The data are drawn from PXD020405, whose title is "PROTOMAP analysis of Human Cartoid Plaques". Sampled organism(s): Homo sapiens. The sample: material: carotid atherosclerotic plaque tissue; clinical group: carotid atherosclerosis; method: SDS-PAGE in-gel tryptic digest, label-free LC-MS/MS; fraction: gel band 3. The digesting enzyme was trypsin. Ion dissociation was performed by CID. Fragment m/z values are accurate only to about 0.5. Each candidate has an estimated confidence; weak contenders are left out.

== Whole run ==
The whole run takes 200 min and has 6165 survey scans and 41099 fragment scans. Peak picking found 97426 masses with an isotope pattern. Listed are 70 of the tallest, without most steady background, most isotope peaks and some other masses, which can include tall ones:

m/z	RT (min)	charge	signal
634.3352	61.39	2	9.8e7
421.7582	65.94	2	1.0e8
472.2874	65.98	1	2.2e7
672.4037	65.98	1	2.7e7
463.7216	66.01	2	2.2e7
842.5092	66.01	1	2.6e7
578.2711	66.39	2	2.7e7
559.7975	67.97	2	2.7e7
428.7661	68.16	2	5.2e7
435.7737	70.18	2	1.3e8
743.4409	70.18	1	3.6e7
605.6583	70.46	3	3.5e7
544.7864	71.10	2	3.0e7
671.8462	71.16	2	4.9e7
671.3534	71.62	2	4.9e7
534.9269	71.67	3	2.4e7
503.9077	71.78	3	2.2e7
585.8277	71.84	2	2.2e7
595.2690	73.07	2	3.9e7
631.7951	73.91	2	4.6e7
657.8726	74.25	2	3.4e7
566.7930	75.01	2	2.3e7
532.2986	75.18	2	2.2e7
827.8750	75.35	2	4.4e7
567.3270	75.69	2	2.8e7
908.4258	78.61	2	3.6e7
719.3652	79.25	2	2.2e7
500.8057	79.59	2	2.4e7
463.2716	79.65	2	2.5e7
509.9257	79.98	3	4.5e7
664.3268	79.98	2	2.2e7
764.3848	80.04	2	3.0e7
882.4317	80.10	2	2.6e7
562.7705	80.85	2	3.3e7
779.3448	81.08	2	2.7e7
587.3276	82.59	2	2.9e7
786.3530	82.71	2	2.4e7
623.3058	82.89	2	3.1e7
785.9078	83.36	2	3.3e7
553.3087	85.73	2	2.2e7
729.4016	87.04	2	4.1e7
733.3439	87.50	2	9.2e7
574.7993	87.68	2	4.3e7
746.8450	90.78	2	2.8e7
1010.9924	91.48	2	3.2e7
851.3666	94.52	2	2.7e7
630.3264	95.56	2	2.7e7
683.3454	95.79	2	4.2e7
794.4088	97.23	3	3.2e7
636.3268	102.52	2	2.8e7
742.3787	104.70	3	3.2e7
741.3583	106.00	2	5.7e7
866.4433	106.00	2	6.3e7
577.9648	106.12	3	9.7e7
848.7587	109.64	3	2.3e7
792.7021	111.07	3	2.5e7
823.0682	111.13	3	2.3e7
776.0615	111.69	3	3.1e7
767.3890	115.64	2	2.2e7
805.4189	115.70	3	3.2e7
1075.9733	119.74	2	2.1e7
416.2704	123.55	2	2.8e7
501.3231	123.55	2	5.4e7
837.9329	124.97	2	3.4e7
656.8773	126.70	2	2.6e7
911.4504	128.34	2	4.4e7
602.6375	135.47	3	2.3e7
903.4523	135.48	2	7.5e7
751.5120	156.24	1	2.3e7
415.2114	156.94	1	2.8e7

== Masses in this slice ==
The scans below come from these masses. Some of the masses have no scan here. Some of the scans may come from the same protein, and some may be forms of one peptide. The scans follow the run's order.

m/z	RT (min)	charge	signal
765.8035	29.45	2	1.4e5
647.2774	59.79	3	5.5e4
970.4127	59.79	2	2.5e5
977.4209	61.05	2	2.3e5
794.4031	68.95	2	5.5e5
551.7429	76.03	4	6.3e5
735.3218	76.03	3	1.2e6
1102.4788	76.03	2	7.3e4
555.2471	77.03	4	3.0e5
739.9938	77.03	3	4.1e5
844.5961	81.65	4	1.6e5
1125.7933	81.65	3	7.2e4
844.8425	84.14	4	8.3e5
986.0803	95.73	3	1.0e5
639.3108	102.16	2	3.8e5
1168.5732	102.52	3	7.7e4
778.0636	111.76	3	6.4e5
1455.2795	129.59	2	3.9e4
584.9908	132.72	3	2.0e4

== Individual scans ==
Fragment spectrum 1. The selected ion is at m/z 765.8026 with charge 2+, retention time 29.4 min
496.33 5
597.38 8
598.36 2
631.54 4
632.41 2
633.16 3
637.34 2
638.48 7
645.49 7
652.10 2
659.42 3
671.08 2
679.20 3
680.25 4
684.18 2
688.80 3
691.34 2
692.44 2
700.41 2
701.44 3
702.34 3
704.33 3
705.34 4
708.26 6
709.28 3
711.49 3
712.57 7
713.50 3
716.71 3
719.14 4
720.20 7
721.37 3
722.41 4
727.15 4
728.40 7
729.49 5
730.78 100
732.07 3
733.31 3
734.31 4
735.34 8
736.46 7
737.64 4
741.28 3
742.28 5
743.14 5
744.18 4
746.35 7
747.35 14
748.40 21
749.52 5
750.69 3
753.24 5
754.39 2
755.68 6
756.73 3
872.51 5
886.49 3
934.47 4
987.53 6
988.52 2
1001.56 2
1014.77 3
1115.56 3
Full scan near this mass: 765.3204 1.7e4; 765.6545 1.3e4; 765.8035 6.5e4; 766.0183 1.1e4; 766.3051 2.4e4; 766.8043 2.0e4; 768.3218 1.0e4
Proposed sequence: GPSC[Propionamide]QDC[Carbamidomethyl]DTGYTR
Estimated probability: 0.40
Protein: Basement membrane-specific heparan sulfate proteoglycan core protein (HSPG2, P98160), if the peptide is right
Annotation: y5 597.38 | y8 987.53 | y7 872.51 | y4 496.33 | b8 934.47 | y9 1115.56 | b6 659.42 | y5 13C 598.36 | y8 13C 988.52

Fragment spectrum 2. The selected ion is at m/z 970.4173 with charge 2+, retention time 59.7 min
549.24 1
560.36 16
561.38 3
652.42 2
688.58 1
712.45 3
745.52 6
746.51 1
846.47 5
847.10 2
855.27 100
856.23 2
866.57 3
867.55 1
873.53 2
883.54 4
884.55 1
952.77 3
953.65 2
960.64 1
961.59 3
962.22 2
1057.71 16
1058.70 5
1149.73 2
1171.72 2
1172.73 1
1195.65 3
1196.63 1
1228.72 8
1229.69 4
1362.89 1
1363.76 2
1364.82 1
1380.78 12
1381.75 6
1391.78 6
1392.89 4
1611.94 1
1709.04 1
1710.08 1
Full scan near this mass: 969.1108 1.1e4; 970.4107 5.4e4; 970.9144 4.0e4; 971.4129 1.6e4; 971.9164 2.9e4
Proposed sequence: C[Carbamidomethyl]APGYYGNPSQGQPC[Carbamidomethyl]QR
Estimated probability: 0.99
Protein: Basement membrane-specific heparan sulfate proteoglycan core protein (HSPG2, P98160)
Annotation: y15^2+ 855.27 | y4 560.36 | y9 1057.71 | b13 1380.78 | y11 1228.72 | y12 1391.78 | y6 745.52 | b13 13C 1381.75 | y9 13C 1058.70 | y11 13C 1229.69 | b8 883.54 | y12 13C 1392.89 | b11 1195.65 | b6 712.45 | prec-H2O^2+ 961.59 | y4 13C 561.38 | b8-NH3 866.57 | b13-NH3 1363.76 | y7 873.53 | y6 13C 746.51 | b8 13C 884.55 | b11 13C 1196.63 | b13-NH3 13C 1364.82 | b8-NH3 13C 867.55

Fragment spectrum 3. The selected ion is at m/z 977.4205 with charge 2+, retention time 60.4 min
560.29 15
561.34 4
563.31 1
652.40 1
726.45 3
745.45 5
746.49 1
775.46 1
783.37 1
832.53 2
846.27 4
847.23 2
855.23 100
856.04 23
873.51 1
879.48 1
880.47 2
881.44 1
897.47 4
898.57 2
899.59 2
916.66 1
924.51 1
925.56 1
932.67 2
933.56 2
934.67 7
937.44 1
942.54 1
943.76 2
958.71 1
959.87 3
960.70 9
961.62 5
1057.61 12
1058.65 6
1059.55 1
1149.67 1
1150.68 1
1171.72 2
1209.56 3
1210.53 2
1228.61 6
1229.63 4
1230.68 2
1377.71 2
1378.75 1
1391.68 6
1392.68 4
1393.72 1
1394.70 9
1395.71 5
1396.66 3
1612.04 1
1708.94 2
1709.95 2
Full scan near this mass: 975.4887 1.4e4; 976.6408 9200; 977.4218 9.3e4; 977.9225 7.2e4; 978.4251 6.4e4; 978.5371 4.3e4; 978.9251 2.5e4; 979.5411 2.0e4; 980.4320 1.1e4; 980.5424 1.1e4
Relative to scan 2, this peptide measures about 14.01 Da heavier. Recurring here: that scan's y4, y6, y7, y9, y11, y12 and y15^2+. Shifted by that mass: that scan's b6 to 726.45, b8 to 897.47, b11 to 1209.56, b13 to 1394.70.
Proposed sequence: C[Propionamide]APGYYGNPSQGQPC[Carbamidomethyl]QR
Estimated probability: 0.70
Protein: Basement membrane-specific heparan sulfate proteoglycan core protein (HSPG2, P98160), if the peptide is right
Annotation: y15^2+ 855.23 | y4 560.29 | y9 1057.61 | b13 1394.70 | y8 960.70 | y11 1228.61 | y9 13C 1058.65 | y12 1391.68 | b13 13C 1395.71 | y6 745.45 | y8 13C 961.62 | b8 897.47 | y11 13C 1229.63 | y4 13C 561.34 | y12 13C 1392.68 | b11 1209.56 | b6 726.45 | b8-NH3 880.47 | b11 13C 1210.53 | y15 13C 1709.95 | y15 1708.94 | b8 13C 898.57 | y6 13C 746.49 | y7 873.51 | b8-H2O 879.48 | b8-NH3 13C 881.44

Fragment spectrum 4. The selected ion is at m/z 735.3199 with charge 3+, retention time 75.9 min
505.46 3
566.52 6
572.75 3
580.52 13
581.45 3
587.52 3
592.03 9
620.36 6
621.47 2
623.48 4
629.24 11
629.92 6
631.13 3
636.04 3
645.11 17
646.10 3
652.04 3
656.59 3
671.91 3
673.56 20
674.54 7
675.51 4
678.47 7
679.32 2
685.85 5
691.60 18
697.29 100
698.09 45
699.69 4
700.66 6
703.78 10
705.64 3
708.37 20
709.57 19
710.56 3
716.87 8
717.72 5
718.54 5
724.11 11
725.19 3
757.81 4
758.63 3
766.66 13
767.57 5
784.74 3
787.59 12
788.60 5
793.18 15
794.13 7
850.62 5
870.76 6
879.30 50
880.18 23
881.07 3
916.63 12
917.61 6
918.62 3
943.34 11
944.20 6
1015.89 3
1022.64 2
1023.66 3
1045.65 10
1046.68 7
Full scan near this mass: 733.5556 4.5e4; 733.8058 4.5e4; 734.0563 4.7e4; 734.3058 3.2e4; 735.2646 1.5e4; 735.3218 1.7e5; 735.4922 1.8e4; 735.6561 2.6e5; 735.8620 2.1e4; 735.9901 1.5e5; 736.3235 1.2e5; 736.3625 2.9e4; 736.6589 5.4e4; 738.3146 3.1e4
Proposed sequence: DGFKGDLC[Carbamidomethyl]EHEENPC[Carbamidomethyl]QLR
Estimated probability: 0.99
Protein: Basement membrane-specific heparan sulfate proteoglycan core protein (HSPG2, P98160)
Annotation: y17^3+ 697.29 | y14^2+ 879.30 | y5 673.56 | b11^2+ 645.11 | y12^2+ 793.18 | b13^2+ 766.66 | b10^2+ 580.52 | y7 916.63 | y6 787.59 | y15^2+ 943.34 | y15^3+ 629.24 | y8 1045.65 | y9^2+ 592.03 | y5 13C 674.54 | y8 13C 1046.68 | b6 620.36 | y7 13C 917.61 | y6 13C 788.60 | b5 505.46 | b6 13C 621.47 | b9 1022.64

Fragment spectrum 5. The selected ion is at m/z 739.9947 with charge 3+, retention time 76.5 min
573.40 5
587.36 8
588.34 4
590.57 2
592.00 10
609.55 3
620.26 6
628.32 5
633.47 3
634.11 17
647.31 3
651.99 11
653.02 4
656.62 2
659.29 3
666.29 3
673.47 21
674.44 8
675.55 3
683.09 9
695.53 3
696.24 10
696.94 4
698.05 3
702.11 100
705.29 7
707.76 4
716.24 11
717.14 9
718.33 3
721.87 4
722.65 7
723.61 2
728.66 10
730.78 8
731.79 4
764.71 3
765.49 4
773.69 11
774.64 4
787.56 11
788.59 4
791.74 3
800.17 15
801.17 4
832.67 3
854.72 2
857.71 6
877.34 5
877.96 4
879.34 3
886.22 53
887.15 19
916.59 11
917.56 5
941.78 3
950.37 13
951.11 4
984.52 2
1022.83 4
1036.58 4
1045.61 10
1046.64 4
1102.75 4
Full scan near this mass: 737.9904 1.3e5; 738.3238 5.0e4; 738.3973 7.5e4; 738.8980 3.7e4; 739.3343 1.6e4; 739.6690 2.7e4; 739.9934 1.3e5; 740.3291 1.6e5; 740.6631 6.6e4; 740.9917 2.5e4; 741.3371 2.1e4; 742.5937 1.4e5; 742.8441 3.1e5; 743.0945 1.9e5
Against scan 4, the neutral mass is about 14.02 Da heavier. Recurring here: scan 4's y5, y6, y7, y8 and y9^2+. Shifted by that mass, divided by the ion's charge: scan 4's b9 to 1036.58, b10^2+ to 587.36, b11^2+ to 651.99, b13^2+ to 773.69, y12^2+ to 800.17.
Proposed sequence: DGFKGDLC[Propionamide]EHEENPC[Carbamidomethyl]QLR
Estimated probability: 0.65
Protein: Basement membrane-specific heparan sulfate proteoglycan core protein (HSPG2, P98160), if the peptide is right
Annotation: y17^3+ 702.11 | y14^2+ 886.22 | y5 673.47 | y15^3+ 634.11 | y12^2+ 800.17 | y15^2+ 950.37 | y6 787.56 | y7 916.59 | b13^2+ 773.69 | b11^2+ 651.99 | y9^2+ 592.00 | y8 1045.61 | y16^3+ 683.09 | b10^2+ 587.36 | y5 13C 674.44 | y7 13C 917.56 | b9 1036.58 | y6 13C 788.59 | y8 13C 1046.64

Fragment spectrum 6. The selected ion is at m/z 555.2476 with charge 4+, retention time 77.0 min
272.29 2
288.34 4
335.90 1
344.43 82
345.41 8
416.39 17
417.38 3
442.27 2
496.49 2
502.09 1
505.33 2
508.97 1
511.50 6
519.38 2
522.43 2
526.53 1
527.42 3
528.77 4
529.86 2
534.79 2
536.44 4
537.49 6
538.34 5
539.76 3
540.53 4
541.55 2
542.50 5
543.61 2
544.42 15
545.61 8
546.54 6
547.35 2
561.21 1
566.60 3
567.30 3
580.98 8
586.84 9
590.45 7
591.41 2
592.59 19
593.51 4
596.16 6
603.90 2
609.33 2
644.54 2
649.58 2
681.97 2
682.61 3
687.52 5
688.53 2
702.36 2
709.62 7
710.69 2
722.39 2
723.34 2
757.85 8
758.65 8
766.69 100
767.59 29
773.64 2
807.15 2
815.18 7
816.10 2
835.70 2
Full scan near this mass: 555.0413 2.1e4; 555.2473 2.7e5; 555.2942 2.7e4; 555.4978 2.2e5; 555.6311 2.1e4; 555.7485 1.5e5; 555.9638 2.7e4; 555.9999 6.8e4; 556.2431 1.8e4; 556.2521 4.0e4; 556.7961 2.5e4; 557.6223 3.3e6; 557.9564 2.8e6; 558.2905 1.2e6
Against scan 4, this peptide measures about 14.02 Da heavier. Shared peaks include scan 4's b5 and b13^2+. Moved by the same mass: scan 4's y5 to 687.52.
Proposed sequence: DGFKGDLC[Carbamidomethyl]EHEENPC[Propionamide]QLR
Estimated probability: 0.70
Protein: Basement membrane-specific heparan sulfate proteoglycan core protein (HSPG2, P98160), if the peptide is right
Annotation: b13^2+ 766.69 | y5^2+ 344.43 | y3 416.39 | y4 590.45 | y5 687.52 | y2 288.34 | y3 13C 417.38 | b5 505.33 | y4 13C 591.41 | y5 13C 688.53

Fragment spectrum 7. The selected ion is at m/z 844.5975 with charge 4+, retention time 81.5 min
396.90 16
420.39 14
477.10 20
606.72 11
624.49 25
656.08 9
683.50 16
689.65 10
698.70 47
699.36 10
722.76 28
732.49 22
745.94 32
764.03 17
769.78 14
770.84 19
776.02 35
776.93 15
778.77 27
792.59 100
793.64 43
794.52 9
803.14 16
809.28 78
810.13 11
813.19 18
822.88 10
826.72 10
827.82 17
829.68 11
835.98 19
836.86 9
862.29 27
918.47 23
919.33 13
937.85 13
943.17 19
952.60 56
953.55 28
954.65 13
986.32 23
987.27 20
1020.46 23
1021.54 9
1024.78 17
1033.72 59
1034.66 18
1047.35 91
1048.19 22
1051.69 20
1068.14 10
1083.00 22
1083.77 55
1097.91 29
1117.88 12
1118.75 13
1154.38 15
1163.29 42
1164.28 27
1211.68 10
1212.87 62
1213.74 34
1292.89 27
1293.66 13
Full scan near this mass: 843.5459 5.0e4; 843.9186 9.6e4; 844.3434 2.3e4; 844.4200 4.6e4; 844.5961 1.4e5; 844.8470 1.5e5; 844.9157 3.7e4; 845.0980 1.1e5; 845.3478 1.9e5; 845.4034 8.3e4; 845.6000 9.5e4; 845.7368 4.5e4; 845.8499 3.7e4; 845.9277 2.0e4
Proposed sequence: DRPC[Carbamidomethyl]QNGGQC[Carbamidomethyl]HDSESSSYVC[Carbamidomethyl]VC[Carbamidomethyl]PAGFTGSR
Estimated probability: 0.90
Protein: Basement membrane-specific heparan sulfate proteoglycan core protein (HSPG2, P98160)
Annotation: y8 792.59 | b21^2+ 1212.87 | y19^2+ or b18^2+ 1033.72 | y9 952.60 | y8 13C 793.64 | b20^2+ 1163.29 | b20^3+ 776.02 | y9 13C 953.55 | b22^2+ 1292.89 | y6 624.49 | b19^2+ 1083.00 | y9^2+ 477.10 | y10 1051.69 | b17-H2O^2+ 943.17 | y8^2+ 396.90 | y4 420.39 | y11 1211.68 | b29^3+ 1068.14 | b11^2+ or y12^2+ 656.08

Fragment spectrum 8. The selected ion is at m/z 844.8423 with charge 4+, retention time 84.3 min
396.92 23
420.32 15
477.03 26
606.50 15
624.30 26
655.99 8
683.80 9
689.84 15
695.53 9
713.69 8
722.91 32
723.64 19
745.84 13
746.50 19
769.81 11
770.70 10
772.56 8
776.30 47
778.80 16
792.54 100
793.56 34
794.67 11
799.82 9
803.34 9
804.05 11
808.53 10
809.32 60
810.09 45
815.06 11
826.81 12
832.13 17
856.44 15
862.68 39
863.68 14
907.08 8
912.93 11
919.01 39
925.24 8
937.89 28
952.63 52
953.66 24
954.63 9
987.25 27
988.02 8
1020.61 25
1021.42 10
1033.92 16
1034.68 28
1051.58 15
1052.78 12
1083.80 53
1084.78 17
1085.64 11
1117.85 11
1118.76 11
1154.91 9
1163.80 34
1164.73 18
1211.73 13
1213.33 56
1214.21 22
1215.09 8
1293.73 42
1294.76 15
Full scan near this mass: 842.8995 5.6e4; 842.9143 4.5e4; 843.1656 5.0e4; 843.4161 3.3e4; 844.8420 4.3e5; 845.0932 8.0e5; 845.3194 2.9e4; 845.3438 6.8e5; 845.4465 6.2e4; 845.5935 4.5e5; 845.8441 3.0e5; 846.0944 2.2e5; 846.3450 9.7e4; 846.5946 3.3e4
Proposed sequence: DRPC[Carbamidomethyl]QN[Deamidated]GGQC[Carbamidomethyl]HDSESSSYVC[Carbamidomethyl]VC[Carbamidomethyl]PAGFTGSR
Estimated probability: 0.35
Protein: Basement membrane-specific heparan sulfate proteoglycan core protein (HSPG2, P98160), if the peptide is right
Annotation: y8 792.54 | b21^3+ 809.32 | b21^2+ 1213.33 | b19^2+ 1083.80 | y9 or b17^2+ 952.63 | b20^3+ 776.30 | b22^3+ 862.68 | b20^2+ 1163.80 | y8 13C 793.56 | b19^3+ 722.91 | y9^2+ 477.03 | y6 624.30 | y8^2+ 396.92 | b18^2+ or y19^2+ 1033.92 | y4 420.32 | y10 1051.58 | y11 1211.73 | y7 695.53 | b6 772.56 | b12^2+ 713.69

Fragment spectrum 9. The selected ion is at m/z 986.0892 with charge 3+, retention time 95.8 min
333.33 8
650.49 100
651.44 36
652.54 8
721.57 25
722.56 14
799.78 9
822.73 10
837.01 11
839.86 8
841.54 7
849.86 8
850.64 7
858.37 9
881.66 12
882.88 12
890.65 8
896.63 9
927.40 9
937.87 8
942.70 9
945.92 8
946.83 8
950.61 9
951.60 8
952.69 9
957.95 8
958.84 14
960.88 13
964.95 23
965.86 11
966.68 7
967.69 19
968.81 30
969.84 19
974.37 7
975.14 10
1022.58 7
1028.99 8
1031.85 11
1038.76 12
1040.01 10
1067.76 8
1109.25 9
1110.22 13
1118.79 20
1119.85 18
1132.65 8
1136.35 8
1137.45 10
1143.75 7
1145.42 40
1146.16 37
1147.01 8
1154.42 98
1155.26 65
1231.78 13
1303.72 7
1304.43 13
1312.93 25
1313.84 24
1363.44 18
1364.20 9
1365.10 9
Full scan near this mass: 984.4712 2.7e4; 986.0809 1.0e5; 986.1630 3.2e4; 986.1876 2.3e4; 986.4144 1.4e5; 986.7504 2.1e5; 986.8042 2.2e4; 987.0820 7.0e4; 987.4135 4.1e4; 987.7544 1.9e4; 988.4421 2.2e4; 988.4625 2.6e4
Proposed sequence: RFSDTC[Carbamidomethyl]FLDTDGQATC[Propionamide]DAC[Carbamidomethyl]APGYTGR
Estimated probability: 0.40
Protein: Basement membrane-specific heparan sulfate proteoglycan core protein (HSPG2, P98160), if the peptide is right
Annotation: y6 650.49 | b20^2+ 1154.42 | b20-H2O^2+ 1145.42 | y6 13C 651.44 | y7 721.57 | b23^2+ 1312.93 | b19^2+ 1118.79 | b24^2+ 1363.44 | y7 13C 722.56 | y8 881.66 | b18^2+ 1038.76 | y9 952.69 | y10 1067.76 | y3 333.33 | b23-H2O^2+ 1303.72

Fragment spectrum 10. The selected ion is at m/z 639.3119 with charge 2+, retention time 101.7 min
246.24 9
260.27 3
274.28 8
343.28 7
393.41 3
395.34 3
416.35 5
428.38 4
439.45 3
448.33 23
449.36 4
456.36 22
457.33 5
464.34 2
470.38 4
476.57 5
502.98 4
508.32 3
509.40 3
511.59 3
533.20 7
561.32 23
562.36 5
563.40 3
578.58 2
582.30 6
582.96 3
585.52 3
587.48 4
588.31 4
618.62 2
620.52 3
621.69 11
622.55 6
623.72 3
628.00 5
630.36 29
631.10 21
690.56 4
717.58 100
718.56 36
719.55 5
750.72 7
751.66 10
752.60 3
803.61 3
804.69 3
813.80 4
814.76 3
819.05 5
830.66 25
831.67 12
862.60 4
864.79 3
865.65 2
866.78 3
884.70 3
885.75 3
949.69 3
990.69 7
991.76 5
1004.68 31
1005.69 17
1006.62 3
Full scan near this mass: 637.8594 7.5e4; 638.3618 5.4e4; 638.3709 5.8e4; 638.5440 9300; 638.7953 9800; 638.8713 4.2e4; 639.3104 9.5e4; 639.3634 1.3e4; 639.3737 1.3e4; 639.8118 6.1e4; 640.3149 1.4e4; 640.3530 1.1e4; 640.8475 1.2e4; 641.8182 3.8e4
Proposed sequence: C[Carbamidomethyl]LC[Propionamide]LPGFSGPR
Estimated probability: 0.90
Protein: Basement membrane-specific heparan sulfate proteoglycan core protein (HSPG2, P98160)
Annotation: y7 717.58 | y7 13C 718.56 | y9 1004.68 | prec-H2O^2+ 630.36 | y8 830.66 | b4 561.32 | b3 448.33 | y9 13C 1005.69 | y8 13C 831.67 | a2 246.24 | b2 274.28 | b4 13C 562.36 | y4 416.35 | b3 13C 449.36 | b7 862.60 | y6 620.52 | b8 949.69 | b9 1006.62

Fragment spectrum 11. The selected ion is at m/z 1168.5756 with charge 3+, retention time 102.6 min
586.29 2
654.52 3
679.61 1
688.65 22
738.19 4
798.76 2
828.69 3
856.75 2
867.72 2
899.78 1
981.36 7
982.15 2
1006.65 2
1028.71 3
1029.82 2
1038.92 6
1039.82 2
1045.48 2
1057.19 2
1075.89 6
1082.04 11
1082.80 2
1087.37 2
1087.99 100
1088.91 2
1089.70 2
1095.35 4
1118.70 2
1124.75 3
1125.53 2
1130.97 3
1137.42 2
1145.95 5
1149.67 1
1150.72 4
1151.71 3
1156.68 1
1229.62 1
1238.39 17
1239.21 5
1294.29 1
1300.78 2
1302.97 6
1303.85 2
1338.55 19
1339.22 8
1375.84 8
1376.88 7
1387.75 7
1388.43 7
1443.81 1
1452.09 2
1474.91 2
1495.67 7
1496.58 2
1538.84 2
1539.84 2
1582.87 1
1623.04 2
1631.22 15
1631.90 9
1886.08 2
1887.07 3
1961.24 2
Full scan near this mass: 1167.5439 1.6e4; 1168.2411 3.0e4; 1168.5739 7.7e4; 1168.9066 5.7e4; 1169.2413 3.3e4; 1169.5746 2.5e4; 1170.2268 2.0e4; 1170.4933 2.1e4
Proposed sequence: IEPSSSQVAEGQTLDLN[Deamidated]C[Carbamidomethyl]VVPGQSHAQVTWHK
Estimated probability: 0.60
Runners-up: IEPSSSQVAEGQTLDLNC[Carbamidomethyl]VVPGQ[Deamidated]SHAQVTWHK (0.10); IEPSSSQVAEGQTLDLNC[Carbamidomethyl]VVPGQSHAQVTWHK with an M+1 precursor (0.05)
Protein: Basement membrane-specific heparan sulfate proteoglycan core protein (HSPG2, P98160), if the peptide is right
Annotation under the best match: y30^3+ 1087.99 | y12^2+ 688.65 | y24^2+ 1338.55 | y22^2+ 1238.39 | y30^2+ 1631.22 | y30-H2O^3+ 1082.04 | y12 1375.84 | y17^2+ 981.36 | y12 13C 1376.88 | y25^2+ 1388.43 | y27^2+ 1495.67 | y18^2+ 1038.92 | y20^2+ 1145.95 | y13^2+ 738.19 | y31^3+ 1130.97 | b10 1028.71 | y26^2+ 1452.09 | b10 13C 1029.82

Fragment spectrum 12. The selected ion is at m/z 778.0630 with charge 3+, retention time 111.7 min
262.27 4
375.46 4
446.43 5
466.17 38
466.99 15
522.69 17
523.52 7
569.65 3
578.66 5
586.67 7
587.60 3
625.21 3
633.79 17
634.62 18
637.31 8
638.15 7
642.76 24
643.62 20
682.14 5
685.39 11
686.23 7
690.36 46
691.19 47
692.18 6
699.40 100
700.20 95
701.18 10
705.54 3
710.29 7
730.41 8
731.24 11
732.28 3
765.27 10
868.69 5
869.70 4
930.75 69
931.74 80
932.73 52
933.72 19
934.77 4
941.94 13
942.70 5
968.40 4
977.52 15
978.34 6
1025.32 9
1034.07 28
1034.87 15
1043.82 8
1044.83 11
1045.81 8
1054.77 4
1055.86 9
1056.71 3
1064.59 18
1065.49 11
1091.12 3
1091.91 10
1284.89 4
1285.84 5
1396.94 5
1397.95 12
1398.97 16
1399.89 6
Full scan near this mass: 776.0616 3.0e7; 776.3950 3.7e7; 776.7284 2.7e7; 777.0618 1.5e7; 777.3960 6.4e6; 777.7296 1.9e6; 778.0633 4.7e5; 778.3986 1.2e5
Proposed sequence: unknown

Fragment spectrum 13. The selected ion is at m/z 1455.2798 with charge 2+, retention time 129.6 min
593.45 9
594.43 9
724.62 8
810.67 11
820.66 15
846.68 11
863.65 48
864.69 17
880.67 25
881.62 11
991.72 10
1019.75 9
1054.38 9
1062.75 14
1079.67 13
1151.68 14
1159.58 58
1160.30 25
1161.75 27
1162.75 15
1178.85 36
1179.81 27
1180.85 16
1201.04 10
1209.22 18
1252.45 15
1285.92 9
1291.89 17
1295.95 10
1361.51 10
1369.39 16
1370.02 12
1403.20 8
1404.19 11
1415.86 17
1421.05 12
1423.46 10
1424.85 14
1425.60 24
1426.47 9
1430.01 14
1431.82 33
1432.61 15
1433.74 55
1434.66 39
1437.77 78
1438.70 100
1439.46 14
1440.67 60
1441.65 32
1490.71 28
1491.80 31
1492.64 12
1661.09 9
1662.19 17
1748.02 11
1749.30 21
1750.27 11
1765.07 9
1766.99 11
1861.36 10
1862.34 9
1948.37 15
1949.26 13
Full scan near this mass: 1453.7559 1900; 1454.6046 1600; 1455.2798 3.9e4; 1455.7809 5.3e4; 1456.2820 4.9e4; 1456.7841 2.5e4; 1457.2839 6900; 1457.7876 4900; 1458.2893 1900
Proposed sequence: ATFSSVPLAASISAVSLEVAQPGPSNRPR
Estimated probability: 0.90
Protein: Basement membrane-specific heparan sulfate proteoglycan core protein (HSPG2, P98160)
Annotation: y23^2+ 1159.58 | y11 1178.85 | y14-NH3 13C 1491.80 | y14-NH3 1490.71 | y11 13C 1179.81 | y8 880.67 | y27^2+ 1369.39 | y25^2+ 1252.45 | y10 1079.67 | y8 13C 881.62 | y26^2+ 1295.95 | b6 593.45 | y21^2+ 1054.38 | y17 1765.07

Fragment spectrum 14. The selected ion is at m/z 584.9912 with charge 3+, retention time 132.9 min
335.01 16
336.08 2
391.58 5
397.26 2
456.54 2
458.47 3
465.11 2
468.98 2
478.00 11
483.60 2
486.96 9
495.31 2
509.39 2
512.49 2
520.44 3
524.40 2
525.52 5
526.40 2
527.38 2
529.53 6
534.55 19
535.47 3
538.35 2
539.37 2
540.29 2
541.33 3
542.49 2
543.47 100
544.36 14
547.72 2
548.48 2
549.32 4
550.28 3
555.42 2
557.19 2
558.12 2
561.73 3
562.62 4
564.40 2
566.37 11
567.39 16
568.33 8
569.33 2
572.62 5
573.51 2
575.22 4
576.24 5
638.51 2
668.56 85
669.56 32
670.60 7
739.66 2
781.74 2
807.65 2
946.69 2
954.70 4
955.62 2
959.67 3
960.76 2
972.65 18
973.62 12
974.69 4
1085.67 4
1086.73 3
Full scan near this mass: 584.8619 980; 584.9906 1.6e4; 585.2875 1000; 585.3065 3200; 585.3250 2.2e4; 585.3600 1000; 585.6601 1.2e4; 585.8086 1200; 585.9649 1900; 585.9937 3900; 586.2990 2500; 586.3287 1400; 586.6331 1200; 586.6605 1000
Proposed sequence: FTQTPYSFLPLPTIK
Estimated probability: 0.70
Protein: Basement membrane-specific heparan sulfate proteoglycan core protein (HSPG2, P98160), if the peptide is right
Annotation: b9^2+ 543.47 | y6 668.56 | y6 13C 669.56 | b9-H2O^2+ 534.55 | b8 972.65 | y6^2+ 335.01 | b8 13C 973.62 | b8-H2O^2+ 478.00 | b8^2+ 486.96 | y7^2+ 391.58 | b5 575.22 | b9 1085.67 | b9 13C 1086.73 | y4 458.47 | y7 781.74

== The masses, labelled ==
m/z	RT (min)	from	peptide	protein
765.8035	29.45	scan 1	GPSC[Propionamide]QDC[Carbamidomethyl]DTGYTR (only a guess)	HSPG2, if the peptide is right
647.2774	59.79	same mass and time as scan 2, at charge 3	C[Carbamidomethyl]APGYYGNPSQGQPC[Carbamidomethyl]QR	HSPG2
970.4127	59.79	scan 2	C[Carbamidomethyl]APGYYGNPSQGQPC[Carbamidomethyl]QR	HSPG2
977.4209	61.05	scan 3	C[Propionamide]APGYYGNPSQGQPC[Carbamidomethyl]QR (uncertain)	HSPG2, if the peptide is right
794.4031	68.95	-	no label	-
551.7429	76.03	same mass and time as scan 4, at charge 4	DGFKGDLC[Carbamidomethyl]EHEENPC[Carbamidomethyl]QLR	HSPG2
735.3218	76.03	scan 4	DGFKGDLC[Carbamidomethyl]EHEENPC[Carbamidomethyl]QLR	HSPG2
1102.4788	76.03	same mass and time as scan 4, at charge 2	DGFKGDLC[Carbamidomethyl]EHEENPC[Carbamidomethyl]QLR	HSPG2
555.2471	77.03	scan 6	DGFKGDLC[Carbamidomethyl]EHEENPC[Propionamide]QLR (uncertain)	HSPG2, if the peptide is right
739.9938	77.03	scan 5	DGFKGDLC[Propionamide]EHEENPC[Carbamidomethyl]QLR (uncertain)	HSPG2, if the peptide is right
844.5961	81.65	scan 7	DRPC[Carbamidomethyl]QNGGQC[Carbamidomethyl]HDSESSSYVC[Carbamidomethyl]VC[Carbamidomethyl]PAGFTGSR	HSPG2
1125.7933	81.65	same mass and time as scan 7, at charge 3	DRPC[Carbamidomethyl]QNGGQC[Carbamidomethyl]HDSESSSYVC[Carbamidomethyl]VC[Carbamidomethyl]PAGFTGSR	HSPG2
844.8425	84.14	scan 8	DRPC[Carbamidomethyl]QN[Deamidated]GGQC[Carbamidomethyl]HDSESSSYVC[Carbamidomethyl]VC[Carbamidomethyl]PAGFTGSR (only a guess)	HSPG2, if the peptide is right
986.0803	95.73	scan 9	RFSDTC[Carbamidomethyl]FLDTDGQATC[Propionamide]DAC[Carbamidomethyl]APGYTGR (only a guess)	HSPG2, if the peptide is right
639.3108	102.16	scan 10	C[Carbamidomethyl]LC[Propionamide]LPGFSGPR	HSPG2
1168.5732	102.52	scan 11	IEPSSSQVAEGQTLDLN[Deamidated]C[Carbamidomethyl]VVPGQSHAQVTWHK (uncertain)	HSPG2, if the peptide is right
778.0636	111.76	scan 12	no label	-
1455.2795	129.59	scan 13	ATFSSVPLAASISAVSLEVAQPGPSNRPR	HSPG2
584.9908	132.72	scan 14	FTQTPYSFLPLPTIK (uncertain)	HSPG2, if the peptide is right

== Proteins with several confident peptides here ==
- Scans 2, 4, 7, 10 and 13: 5 peptides of Basement membrane-specific heparan sulfate proteoglycan core protein (HSPG2, P98160). These scans cover residues 1249-1265, 1495-1523, 3850-3879, 4133-4150 and 4164-4174 of its 4391 residues. Scans 1, 3, 5, 6, 8, 9, 11 and 14 may belong here too.